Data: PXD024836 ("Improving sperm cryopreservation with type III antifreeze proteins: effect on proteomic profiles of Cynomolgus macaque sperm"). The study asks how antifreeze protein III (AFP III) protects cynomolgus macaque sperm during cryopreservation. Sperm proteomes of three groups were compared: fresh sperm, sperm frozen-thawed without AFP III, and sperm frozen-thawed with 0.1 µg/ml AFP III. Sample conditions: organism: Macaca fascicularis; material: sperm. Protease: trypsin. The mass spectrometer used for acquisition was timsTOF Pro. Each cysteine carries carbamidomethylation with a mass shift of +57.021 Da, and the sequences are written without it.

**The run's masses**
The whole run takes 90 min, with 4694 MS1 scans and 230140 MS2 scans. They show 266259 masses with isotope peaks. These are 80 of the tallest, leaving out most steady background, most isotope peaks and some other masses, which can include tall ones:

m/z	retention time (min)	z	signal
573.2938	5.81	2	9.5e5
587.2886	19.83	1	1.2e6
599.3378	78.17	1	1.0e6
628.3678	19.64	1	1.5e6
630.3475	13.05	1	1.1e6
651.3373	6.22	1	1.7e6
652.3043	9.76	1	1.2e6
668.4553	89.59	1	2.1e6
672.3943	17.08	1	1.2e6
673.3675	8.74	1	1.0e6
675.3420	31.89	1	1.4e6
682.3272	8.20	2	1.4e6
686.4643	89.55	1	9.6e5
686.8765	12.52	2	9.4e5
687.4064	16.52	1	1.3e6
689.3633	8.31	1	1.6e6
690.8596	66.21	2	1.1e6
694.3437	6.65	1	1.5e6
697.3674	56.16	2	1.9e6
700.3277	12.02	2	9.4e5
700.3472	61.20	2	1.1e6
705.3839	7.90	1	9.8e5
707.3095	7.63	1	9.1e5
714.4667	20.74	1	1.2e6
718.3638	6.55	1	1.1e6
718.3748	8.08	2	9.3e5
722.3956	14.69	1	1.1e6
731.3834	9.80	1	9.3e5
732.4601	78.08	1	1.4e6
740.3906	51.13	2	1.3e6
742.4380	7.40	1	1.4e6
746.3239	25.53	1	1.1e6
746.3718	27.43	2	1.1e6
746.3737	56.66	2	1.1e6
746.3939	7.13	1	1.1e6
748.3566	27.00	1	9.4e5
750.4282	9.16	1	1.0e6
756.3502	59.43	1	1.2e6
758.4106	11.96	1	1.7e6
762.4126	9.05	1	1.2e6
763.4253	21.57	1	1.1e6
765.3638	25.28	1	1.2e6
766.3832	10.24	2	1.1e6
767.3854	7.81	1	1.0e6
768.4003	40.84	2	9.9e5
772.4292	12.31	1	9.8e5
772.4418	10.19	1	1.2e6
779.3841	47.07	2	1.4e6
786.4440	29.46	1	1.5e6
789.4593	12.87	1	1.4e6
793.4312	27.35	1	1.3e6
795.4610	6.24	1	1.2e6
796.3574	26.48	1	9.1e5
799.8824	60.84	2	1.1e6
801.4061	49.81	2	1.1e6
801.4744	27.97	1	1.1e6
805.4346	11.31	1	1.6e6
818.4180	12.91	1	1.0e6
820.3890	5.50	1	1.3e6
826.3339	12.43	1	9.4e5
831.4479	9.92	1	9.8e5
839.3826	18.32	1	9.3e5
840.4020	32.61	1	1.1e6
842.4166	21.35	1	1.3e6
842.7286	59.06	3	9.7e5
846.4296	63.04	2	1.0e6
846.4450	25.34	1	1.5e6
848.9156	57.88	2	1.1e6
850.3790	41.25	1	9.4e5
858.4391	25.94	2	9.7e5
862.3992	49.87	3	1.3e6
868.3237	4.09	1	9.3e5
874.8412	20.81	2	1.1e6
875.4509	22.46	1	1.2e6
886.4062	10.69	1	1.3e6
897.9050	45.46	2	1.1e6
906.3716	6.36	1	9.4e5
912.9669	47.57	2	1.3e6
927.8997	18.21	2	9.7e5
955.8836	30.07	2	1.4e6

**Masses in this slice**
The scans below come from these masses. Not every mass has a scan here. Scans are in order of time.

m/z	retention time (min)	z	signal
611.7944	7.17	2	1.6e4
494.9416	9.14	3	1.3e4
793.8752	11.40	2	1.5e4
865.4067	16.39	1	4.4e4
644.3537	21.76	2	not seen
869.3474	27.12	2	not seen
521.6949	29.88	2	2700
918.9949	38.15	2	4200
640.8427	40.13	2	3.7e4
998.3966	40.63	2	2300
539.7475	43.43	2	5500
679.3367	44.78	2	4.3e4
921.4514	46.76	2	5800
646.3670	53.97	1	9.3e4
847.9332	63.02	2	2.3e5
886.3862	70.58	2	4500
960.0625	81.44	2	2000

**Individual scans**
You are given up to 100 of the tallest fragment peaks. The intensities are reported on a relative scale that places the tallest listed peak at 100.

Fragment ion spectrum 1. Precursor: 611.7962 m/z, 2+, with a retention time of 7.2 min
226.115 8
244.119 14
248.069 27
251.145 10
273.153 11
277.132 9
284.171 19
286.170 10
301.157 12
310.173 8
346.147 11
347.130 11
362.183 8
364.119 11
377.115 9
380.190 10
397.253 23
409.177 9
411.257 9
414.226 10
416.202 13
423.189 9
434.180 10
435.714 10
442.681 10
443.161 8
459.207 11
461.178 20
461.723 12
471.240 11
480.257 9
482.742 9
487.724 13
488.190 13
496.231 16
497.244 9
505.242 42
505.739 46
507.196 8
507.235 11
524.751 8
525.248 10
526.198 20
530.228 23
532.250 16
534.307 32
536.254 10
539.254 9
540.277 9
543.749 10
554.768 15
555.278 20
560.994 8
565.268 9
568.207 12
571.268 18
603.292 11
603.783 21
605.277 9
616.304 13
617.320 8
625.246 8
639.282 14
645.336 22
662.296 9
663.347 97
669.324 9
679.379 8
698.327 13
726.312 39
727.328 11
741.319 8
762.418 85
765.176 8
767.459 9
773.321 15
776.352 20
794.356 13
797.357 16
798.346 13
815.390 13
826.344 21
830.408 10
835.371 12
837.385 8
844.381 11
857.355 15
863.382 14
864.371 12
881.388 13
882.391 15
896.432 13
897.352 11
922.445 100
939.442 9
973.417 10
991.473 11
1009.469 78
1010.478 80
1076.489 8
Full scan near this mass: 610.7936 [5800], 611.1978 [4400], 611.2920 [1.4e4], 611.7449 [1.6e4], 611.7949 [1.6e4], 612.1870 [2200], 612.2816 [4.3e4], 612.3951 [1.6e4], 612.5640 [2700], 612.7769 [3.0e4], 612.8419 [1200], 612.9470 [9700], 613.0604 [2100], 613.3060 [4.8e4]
Putative peptide: GGVSCVEHLHK
Assignment confidence: confident
Interpreted peaks: 284.171 y2, 380.190 int EHL, 397.253 y3, 443.161 b5-18, 461.178 b5, 461.723 y7(2+), 496.231 y8-18(2+), 505.242 y8(2+), 505.739 y8(2+) isotope, 534.307 y4, 554.768 y9(2+), 603.292 precursor-17(2+), 645.336 y5-18, 663.347 y5, 762.418 y6, 798.346 a8, 826.344 b8, 922.445 y7, 939.442 b9, 991.473 y8-18, 1009.469 y8, 1010.478 y8 isotope, 1076.489 b10

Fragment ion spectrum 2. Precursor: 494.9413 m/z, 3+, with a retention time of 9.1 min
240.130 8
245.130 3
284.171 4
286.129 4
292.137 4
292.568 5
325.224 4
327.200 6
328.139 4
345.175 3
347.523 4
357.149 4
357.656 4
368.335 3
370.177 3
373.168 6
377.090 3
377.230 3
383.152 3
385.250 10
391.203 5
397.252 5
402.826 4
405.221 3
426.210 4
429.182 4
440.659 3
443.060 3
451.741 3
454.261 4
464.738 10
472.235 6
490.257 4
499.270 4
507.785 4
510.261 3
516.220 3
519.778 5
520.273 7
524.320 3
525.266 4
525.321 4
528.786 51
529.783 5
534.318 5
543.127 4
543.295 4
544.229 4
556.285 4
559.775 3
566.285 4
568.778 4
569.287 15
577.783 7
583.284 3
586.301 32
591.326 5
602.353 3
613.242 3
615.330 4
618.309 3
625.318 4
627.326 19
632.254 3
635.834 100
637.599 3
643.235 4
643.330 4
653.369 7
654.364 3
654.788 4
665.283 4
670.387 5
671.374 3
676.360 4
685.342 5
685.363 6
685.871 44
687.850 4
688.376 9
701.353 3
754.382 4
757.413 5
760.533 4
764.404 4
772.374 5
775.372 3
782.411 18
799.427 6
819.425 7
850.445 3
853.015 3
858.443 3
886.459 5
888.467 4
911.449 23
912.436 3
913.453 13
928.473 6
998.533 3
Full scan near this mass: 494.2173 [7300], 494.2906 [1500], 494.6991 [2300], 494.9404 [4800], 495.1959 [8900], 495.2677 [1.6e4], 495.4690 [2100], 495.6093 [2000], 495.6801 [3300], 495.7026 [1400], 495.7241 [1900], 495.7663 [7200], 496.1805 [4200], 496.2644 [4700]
Putative peptide: LVVDKEEERPLR
Assignment confidence: confident
Interpreted peaks: 373.168 int DKE, 385.250 y3, 391.203 y9(3+), 464.738 y7(2+), 472.235 int VDKE, 516.220 int KEEE, 519.778 y8-18(2+), 520.273 y8-17(2+), 524.320 y4-17, 528.786 y8(2+), 544.229 int EEER, 577.783 y9-17(2+), 586.301 y9(2+), 627.326 y10-17(2+), 635.834 y10(2+), 653.369 y5-17, 670.387 y5, 676.360 y11-18(2+), 685.363 y11(2+), 782.411 y6-17, 799.427 y6, 911.449 y7-17, 928.473 y7

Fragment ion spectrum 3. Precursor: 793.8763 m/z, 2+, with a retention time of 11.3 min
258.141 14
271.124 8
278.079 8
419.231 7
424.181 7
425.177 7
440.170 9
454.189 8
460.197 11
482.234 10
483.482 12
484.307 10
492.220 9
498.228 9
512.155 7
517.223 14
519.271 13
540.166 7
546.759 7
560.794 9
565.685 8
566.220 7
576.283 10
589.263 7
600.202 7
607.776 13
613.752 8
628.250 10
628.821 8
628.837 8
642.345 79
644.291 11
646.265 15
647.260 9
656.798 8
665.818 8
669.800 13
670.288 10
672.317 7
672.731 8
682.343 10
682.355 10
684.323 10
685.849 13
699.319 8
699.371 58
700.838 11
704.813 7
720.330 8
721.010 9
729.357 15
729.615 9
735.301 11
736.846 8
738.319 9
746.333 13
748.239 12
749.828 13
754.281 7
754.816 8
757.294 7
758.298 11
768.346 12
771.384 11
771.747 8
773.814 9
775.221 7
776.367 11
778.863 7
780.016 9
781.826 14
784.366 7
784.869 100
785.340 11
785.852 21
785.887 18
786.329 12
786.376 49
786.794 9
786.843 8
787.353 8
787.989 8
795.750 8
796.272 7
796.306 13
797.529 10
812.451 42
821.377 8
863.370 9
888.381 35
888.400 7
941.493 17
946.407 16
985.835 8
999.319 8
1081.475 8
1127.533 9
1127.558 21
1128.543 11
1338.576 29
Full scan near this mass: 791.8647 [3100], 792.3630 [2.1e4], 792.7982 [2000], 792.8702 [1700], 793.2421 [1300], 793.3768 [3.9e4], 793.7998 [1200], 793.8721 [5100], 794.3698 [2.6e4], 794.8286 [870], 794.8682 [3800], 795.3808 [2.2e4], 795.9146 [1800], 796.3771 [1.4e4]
Putative peptide: ESDKGEELGPGNVQK
Assignment confidence: confident
Interpreted peaks: 258.141 y2-17, 460.197 b4, 517.223 b5, 628.250 b6-18, 642.345 y6, 646.265 b6, 656.798 b13(2+), 682.355 y7-17, 685.849 y13(2+), 699.371 y7, 729.357 y14(2+), 757.294 b7-18, 758.298 b7-17, 784.869 precursor-18(2+), 812.451 y8, 888.400 b8, 941.493 y9, 1081.475 b11-18, 1127.558 y11

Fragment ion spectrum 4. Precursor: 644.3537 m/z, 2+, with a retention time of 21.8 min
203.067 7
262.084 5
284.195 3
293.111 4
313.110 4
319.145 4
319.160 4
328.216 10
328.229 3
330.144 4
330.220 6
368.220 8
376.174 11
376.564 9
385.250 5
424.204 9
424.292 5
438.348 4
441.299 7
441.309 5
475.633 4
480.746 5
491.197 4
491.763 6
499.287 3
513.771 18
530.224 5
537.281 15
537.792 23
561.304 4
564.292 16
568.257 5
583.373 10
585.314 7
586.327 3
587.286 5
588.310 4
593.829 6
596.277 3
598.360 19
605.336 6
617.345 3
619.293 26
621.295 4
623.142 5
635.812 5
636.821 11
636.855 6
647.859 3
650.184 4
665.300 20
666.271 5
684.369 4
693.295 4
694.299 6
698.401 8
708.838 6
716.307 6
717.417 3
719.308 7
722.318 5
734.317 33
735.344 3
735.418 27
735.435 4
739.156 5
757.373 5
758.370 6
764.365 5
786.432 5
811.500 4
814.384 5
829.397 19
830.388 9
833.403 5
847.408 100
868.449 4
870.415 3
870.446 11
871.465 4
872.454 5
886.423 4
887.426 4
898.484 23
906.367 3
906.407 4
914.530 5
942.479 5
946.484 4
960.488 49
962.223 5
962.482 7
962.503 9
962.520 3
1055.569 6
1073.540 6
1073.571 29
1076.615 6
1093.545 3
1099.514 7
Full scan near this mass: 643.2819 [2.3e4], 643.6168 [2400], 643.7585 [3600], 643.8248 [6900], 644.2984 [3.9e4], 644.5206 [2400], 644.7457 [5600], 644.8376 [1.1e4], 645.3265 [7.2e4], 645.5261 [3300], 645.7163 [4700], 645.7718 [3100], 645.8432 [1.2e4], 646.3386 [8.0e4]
Putative peptide: TIIILDKDGDGK
Assignment confidence: possible
Other candidates: TILILDKDGDGK (possible)
These differ only by I and L, which have the same mass.
Interpreted peaks (best match): 319.160 y3, 328.229 b3, 376.174 y4, 424.204 y8(2+), 441.309 b4, 480.746 y9(2+), 491.197 y5, 537.281 y10(2+), 585.314 y11-17(2+), 593.829 y11(2+), 619.293 y6, 716.307 y7-18, 734.317 y7, 829.397 y8-18, 830.388 y8-17, 847.408 y8, 942.479 y9-18, 960.488 y9, 1055.569 y10-18, 1073.571 y10

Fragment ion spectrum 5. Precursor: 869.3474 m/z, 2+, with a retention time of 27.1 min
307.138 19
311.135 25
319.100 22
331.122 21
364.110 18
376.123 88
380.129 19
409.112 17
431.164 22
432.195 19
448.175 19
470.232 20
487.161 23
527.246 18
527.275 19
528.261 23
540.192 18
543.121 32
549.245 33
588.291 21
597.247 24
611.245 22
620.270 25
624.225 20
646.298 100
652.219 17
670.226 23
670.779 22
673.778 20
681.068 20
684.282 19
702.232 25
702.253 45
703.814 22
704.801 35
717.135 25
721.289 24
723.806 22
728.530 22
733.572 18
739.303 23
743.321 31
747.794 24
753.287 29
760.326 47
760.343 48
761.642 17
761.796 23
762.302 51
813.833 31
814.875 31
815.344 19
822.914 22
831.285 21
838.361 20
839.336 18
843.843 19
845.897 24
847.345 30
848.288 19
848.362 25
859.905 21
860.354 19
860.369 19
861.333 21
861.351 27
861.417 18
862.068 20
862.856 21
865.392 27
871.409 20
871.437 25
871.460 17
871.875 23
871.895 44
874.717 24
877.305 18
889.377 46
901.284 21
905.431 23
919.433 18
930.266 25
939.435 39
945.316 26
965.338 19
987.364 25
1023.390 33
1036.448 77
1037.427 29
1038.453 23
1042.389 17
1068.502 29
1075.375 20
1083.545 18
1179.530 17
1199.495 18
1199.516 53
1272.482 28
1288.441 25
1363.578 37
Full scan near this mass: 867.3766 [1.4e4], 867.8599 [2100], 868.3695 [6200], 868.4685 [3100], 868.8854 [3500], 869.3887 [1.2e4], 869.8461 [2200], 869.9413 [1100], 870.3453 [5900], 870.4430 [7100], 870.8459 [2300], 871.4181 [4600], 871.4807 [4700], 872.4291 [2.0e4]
Putative peptide: SQCYYFENPADSEK
Assignment confidence: confident
Interpreted peaks: 376.123 b3, 487.161 int CYY, 549.245 y5, 646.298 y6, 702.253 b5, 743.321 y7-17, 753.287 y12-17(2+), 760.343 y7, 761.796 y12(2+), 860.354 precursor-18(2+), 889.377 y8, 1036.448 y9, 1075.375 b8-17, 1199.516 y10

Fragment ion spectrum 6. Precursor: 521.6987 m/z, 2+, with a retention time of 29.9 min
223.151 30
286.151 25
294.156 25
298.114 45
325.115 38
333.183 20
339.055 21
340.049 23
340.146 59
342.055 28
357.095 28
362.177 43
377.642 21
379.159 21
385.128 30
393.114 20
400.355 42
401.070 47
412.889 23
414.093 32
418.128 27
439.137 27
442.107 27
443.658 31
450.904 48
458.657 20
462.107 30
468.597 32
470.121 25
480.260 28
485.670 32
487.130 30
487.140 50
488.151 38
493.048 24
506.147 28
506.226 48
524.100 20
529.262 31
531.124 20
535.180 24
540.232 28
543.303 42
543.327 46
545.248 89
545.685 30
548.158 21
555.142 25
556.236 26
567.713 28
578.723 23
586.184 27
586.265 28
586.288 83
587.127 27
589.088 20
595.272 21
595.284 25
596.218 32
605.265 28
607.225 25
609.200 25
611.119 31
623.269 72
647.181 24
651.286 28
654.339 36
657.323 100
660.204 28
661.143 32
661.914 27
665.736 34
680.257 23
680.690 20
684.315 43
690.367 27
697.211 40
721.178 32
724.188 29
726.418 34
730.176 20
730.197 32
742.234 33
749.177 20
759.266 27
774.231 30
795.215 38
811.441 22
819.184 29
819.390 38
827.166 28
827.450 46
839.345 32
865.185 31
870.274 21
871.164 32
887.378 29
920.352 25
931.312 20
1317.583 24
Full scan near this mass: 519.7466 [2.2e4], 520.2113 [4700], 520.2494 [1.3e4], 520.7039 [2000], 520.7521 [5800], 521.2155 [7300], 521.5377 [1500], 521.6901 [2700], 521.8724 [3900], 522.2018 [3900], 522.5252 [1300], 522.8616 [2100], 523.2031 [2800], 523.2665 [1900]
Putative peptide: unidentified

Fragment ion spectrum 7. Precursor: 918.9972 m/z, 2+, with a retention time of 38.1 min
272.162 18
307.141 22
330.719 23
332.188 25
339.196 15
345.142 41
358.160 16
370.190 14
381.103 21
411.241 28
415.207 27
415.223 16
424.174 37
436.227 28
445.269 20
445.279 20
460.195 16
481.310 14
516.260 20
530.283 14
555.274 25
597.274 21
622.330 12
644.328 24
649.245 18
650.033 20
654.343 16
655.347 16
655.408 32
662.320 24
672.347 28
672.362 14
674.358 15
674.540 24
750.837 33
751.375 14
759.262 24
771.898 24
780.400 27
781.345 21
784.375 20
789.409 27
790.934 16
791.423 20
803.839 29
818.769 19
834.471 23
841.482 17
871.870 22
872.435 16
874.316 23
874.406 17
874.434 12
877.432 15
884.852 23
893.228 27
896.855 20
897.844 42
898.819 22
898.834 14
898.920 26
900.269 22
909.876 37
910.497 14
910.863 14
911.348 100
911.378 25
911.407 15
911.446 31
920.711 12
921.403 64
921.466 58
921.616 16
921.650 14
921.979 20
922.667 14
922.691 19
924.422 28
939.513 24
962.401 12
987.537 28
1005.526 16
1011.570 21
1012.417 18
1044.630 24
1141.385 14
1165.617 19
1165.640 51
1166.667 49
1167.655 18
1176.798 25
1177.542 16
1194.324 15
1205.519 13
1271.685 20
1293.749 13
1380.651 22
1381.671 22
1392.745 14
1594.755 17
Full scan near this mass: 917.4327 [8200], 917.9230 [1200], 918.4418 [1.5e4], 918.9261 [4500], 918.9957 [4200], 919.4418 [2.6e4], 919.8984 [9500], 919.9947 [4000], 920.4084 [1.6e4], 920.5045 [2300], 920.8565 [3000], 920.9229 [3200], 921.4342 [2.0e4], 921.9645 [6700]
Putative peptide: LVSDEKPGIGGEPLLGQK
Assignment confidence: likely
Interpreted peaks: 332.188 y3, 415.223 b4, 445.279 y4, 654.343 b6-18, 655.408 y6, 672.362 b6, 841.482 y8, 910.497 precursor-17(2+), 939.513 b9, 1011.570 y10, 1165.640 y12, 1293.749 y13, 1392.745 b14

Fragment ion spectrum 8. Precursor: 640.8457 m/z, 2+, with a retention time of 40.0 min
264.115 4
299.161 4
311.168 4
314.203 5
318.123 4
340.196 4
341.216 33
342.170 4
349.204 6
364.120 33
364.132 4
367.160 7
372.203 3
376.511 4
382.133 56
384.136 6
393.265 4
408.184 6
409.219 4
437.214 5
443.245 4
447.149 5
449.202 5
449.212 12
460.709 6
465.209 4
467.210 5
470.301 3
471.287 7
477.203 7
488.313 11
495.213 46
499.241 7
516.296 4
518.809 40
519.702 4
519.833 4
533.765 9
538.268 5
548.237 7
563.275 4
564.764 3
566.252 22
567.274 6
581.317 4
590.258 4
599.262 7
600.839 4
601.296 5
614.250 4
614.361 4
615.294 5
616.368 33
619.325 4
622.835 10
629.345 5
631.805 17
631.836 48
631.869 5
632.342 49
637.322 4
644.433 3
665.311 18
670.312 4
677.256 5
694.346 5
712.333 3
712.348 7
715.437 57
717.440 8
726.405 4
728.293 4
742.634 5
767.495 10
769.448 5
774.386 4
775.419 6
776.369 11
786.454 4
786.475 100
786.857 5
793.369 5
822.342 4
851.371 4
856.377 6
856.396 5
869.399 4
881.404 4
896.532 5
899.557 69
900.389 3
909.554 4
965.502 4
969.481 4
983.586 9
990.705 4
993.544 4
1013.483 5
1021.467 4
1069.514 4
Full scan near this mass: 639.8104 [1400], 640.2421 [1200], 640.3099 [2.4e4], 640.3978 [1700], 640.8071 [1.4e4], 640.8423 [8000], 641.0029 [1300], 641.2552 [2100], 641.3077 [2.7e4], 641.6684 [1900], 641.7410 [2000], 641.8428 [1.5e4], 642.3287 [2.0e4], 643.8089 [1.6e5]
Putative peptide: EDHLAVQSLIR
Assignment confidence: confident
Interpreted peaks: 314.203 int SLI, 364.120 b3-18, 382.133 b3, 470.301 y4-18, 471.287 y4-17, 477.203 b4-18, 488.313 y4, 495.213 b4, 518.809 y9(2+), 548.237 b5-18, 566.252 b5, 616.368 y5, 631.836 precursor-18(2+), 632.342 precursor-18(2+) isotope, 637.322 a6, 665.311 b6, 715.437 y6, 769.448 y7-17, 786.475 y7, 793.369 b7, 899.557 y8

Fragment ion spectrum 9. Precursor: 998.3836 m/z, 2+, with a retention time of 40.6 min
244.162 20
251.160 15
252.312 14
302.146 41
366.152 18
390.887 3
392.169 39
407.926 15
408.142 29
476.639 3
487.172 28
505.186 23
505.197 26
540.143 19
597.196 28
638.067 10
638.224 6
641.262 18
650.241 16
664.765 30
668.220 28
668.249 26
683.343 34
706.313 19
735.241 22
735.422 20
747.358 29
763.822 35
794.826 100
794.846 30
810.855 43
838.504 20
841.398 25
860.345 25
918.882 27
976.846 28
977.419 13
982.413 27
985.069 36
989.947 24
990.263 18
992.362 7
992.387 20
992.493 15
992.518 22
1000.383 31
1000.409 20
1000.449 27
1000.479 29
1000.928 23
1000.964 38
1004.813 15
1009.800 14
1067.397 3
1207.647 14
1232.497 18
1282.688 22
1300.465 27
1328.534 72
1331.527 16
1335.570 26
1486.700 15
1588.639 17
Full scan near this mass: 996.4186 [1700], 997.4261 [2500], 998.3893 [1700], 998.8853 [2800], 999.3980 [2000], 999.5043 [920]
Putative peptide: DYEPYPDEGMGYGDYPK
Assignment confidence: unlikely
Interpreted peaks: 244.162 y2, 408.142 b3, 487.172 b4-18, 505.186 int YPDE, 505.197 b4, 650.241 b5-18, 664.765 y12(2+), 668.249 b5, 794.826 y14(2+), 1328.534 y12, 1588.639 y14

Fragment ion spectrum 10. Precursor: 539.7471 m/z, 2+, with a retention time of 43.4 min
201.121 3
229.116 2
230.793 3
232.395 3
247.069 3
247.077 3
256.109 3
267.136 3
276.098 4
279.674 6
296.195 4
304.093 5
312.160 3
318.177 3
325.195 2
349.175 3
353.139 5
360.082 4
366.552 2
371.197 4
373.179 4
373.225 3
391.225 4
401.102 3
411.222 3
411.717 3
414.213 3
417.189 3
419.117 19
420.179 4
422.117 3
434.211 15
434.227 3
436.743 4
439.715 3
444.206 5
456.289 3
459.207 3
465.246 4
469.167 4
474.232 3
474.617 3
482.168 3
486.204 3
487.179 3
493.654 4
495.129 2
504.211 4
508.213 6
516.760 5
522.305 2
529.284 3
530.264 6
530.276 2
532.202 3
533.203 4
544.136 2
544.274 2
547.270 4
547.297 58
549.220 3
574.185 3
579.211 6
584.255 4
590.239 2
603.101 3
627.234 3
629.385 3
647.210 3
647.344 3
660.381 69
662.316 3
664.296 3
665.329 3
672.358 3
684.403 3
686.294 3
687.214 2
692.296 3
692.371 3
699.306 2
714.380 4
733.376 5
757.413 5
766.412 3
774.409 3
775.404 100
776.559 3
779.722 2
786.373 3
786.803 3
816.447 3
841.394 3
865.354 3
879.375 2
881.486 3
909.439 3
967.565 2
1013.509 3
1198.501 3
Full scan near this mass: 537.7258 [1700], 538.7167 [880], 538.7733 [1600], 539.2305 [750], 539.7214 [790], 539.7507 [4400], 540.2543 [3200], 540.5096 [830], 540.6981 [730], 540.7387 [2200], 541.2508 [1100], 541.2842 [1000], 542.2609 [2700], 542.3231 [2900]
Putative peptide: DGMDILCVR
Assignment confidence: confident
Interpreted peaks: 201.121 int DI-28, 229.116 int DI, 276.098 a3, 304.093 b3, 417.189 y3-17, 419.117 b4, 434.211 y3, 529.284 y4-18, 530.276 y4-17, 532.202 b5, 547.297 y4, 660.381 y5, 775.404 y6

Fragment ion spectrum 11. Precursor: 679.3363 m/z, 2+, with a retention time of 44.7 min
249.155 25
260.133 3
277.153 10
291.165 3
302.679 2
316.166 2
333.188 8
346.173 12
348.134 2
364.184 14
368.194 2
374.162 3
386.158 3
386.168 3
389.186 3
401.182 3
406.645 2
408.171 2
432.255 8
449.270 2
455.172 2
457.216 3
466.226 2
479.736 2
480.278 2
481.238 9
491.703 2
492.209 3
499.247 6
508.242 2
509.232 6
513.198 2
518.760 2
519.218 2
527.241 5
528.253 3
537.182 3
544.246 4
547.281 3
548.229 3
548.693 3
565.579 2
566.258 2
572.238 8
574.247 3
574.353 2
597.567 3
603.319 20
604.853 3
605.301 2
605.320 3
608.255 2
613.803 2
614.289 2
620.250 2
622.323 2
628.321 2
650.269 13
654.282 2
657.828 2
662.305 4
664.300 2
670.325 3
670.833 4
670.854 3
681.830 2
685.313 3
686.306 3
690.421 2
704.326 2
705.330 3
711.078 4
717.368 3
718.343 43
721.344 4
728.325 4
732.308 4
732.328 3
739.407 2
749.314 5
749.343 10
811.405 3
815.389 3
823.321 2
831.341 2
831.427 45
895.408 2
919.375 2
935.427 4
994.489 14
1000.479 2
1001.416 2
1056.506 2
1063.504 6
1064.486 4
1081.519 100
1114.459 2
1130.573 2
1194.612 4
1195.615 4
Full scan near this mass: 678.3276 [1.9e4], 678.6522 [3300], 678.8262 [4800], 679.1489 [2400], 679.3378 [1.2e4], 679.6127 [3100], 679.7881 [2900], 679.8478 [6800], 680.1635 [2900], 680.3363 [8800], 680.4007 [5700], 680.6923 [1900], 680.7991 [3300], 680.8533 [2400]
Putative peptide: YISYIDGNVWK
Assignment confidence: likely
Other candidates: YISYLDGNVWK (unlikely)
These differ only by I and L, which have the same mass.
Interpreted peaks (best match): 249.155 a2, 277.153 b2, 316.166 y2-17, 333.188 y2, 346.173 b3-18, 364.184 b3, 432.255 y3, 457.216 int GNVW, 499.247 a4, 509.232 b4-18, 527.241 b4, 603.319 y5, 622.323 b5-18, 670.325 precursor-18(2+), 670.833 precursor-17(2+), 718.343 y6, 831.427 y7, 994.489 y8, 1063.504 y9-18, 1064.486 y9-17, 1081.519 y9, 1194.612 y10, 1195.615 y10 isotope

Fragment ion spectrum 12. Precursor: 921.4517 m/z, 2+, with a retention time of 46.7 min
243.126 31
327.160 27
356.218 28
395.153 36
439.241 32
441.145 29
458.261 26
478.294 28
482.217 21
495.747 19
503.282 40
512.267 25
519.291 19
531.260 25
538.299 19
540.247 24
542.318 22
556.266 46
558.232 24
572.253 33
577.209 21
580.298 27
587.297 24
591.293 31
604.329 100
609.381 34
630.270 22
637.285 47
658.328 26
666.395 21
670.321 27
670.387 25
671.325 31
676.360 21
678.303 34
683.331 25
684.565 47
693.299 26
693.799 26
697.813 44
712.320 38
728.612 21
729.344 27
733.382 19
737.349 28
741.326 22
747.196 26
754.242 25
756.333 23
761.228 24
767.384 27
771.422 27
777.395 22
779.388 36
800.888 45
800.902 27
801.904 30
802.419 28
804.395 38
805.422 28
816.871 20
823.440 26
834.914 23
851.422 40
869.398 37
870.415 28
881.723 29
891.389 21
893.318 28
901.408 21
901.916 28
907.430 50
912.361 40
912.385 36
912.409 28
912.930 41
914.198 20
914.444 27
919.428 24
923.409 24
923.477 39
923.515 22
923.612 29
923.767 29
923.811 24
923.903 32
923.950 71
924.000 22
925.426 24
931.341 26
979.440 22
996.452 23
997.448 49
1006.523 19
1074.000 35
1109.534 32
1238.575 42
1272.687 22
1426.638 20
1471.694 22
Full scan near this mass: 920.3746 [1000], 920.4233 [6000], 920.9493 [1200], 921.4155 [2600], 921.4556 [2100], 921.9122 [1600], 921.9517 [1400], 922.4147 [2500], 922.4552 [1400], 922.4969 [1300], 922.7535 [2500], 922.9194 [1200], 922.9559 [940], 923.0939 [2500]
Putative peptide: LELFTELAEDKENYK
Assignment confidence: unlikely
Interpreted peaks: 356.218 b3, 503.282 b4, 604.329 b5, 670.321 y11(2+), 733.382 b6, 907.430 y7-18, 912.930 precursor-17(2+), 925.426 y7, 979.440 y8-17, 996.452 y8, 1109.534 y9, 1238.575 y10

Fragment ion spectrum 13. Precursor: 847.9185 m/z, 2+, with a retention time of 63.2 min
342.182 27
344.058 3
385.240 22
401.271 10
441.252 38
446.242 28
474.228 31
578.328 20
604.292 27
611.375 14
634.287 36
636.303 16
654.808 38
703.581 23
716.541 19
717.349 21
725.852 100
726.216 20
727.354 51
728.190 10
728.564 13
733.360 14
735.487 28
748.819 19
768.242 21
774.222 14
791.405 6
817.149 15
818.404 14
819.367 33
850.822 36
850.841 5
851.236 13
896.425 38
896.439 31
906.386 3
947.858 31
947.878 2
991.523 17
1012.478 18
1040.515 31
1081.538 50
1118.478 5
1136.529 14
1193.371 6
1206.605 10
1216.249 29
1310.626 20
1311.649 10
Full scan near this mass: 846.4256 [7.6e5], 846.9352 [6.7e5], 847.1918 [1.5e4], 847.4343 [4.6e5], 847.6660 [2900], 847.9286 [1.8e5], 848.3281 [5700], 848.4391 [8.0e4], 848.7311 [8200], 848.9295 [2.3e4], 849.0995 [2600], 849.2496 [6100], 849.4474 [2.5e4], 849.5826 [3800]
Putative peptide: LMPFPVNYVGECIR
Assignment confidence: probable
Interpreted peaks: 342.182 b3, 474.228 int PVNY, 634.287 y5, 717.349 y12-17(2+), 725.852 y12(2+), 733.360 y6, 896.425 y7, 1206.605 y10

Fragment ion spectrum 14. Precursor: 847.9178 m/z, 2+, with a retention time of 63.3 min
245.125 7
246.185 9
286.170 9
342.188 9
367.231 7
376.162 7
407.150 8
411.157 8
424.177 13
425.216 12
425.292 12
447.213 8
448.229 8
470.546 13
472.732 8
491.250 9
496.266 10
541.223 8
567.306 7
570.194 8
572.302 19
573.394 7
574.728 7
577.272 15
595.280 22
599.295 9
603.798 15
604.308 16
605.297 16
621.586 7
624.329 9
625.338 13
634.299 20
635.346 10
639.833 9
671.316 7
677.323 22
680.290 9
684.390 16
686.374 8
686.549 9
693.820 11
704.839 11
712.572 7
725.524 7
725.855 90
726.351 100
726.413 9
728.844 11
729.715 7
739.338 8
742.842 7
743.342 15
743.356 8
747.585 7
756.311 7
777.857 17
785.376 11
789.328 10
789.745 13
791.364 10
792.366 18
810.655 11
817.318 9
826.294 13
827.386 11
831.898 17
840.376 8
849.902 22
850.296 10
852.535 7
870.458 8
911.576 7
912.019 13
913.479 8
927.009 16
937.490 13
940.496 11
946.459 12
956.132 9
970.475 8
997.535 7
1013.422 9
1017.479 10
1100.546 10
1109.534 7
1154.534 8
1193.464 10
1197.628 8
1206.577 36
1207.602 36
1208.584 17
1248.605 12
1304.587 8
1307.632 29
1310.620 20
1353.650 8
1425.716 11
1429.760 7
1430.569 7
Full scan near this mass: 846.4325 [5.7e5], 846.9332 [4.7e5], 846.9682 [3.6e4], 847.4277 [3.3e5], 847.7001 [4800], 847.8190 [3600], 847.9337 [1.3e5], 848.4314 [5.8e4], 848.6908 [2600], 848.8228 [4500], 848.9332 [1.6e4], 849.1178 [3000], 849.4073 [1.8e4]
The same precursor as scan 13 and at about the same time. Recurring here: scan 13's b3, y5 and y12(2+).
Putative peptide: LMPFPVNYVGECIR
Assignment confidence: confident
Interpreted peaks: 342.188 b3, 448.229 y3, 577.272 y4, 595.280 y10-17(2+), 603.798 y10(2+), 634.299 y5, 677.323 y11(2+), 725.855 y12(2+), 726.351 y12(2+) isotope, 791.364 y13(2+), 1100.546 b10-18, 1109.534 y9, 1206.577 y10, 1353.650 y11

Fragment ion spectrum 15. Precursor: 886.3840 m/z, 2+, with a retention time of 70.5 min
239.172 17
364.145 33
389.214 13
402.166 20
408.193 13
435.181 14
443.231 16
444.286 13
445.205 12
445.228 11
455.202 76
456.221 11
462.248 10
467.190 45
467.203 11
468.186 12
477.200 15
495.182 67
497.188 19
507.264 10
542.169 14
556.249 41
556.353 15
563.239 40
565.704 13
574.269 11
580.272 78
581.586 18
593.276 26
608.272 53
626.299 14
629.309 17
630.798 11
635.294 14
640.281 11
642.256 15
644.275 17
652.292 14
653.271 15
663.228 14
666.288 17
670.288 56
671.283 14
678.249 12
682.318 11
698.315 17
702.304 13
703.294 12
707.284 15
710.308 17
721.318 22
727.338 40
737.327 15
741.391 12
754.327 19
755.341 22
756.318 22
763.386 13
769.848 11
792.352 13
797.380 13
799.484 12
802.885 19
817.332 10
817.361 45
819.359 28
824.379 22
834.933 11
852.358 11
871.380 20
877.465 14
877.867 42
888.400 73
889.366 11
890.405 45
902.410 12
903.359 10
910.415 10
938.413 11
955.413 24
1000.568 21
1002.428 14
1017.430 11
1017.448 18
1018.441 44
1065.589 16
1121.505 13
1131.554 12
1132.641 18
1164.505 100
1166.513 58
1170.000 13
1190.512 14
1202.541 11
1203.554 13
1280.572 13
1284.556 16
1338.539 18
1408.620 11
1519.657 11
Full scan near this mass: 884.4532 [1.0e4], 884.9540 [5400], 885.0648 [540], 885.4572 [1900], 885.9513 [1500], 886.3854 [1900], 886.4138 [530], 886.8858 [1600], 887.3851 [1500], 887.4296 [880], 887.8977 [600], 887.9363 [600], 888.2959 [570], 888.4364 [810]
Putative peptide: YAEMLFEAFNTPAMH
Assignment confidence: confident
Interpreted peaks: 364.145 b3, 445.205 int AEML, 455.202 y4, 467.190 a4, 495.182 b4, 556.249 y5, 580.272 a5, 608.272 b5, 630.798 y11-17(2+), 652.292 y6-18, 653.271 y6-17, 670.288 y6, 727.338 a6, 737.327 b6-18, 755.341 b6, 817.361 y7, 871.380 y8-17, 877.867 precursor-17(2+), 888.400 y8, 955.413 b8, 1017.448 y9, 1164.505 y10, 1408.620 y12, 1519.657 y13-18

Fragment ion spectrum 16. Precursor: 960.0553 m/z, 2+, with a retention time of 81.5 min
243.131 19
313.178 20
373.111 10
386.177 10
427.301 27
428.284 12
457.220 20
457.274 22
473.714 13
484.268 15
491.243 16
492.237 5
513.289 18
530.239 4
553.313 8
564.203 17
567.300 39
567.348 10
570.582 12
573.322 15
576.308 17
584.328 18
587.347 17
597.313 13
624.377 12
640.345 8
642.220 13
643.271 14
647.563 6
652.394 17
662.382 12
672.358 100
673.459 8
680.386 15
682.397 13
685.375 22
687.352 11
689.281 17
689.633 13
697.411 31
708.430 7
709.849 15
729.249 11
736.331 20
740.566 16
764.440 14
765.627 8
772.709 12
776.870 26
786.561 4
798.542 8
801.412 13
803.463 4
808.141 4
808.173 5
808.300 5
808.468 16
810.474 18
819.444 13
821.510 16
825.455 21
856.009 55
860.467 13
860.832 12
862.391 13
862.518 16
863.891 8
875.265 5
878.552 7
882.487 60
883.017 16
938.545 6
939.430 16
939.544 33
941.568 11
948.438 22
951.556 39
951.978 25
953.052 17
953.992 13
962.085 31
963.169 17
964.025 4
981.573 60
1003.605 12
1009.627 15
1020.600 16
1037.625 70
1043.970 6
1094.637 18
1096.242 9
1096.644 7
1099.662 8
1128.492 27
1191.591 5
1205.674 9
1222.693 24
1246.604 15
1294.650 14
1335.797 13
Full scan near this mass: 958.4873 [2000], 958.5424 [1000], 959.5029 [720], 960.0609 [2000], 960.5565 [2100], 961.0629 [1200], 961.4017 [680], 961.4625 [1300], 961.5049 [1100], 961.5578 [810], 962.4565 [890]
Putative peptide: QLAGTLLQLVPIPAESLR
Assignment confidence: probable
Interpreted peaks: 313.178 b3, 567.300 b6-17, 584.328 b6, 672.358 y6, 680.386 b7-17, 697.411 b7, 825.455 b8, 882.487 y8, 938.545 b9, 951.556 precursor-17(2+), 981.573 y9, 1009.627 a10, 1020.600 b10-17, 1037.625 b10, 1094.637 y10, 1205.674 y11-17, 1222.693 y11, 1335.797 y12

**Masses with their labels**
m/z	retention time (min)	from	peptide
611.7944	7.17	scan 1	GGVSCVEHLHK
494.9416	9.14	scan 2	LVVDKEEERPLR
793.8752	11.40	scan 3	ESDKGEELGPGNVQK
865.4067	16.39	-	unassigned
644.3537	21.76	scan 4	TIIILDKDGDGK (I or L uncertain)
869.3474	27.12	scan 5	SQCYYFENPADSEK
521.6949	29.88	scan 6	unassigned
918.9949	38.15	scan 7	LVSDEKPGIGGEPLLGQK (uncertain)
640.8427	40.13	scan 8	EDHLAVQSLIR
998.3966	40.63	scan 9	DYEPYPDEGMGYGDYPK (only a guess)
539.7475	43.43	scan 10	DGMDILCVR
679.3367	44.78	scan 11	YISYIDGNVWK (I or L uncertain)
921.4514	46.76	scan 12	LELFTELAEDKENYK (only a guess)
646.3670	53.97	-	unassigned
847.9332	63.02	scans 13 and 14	LMPFPVNYVGECIR
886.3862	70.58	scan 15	YAEMLFEAFNTPAMH
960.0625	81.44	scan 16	QLAGTLLQLVPIPAESLR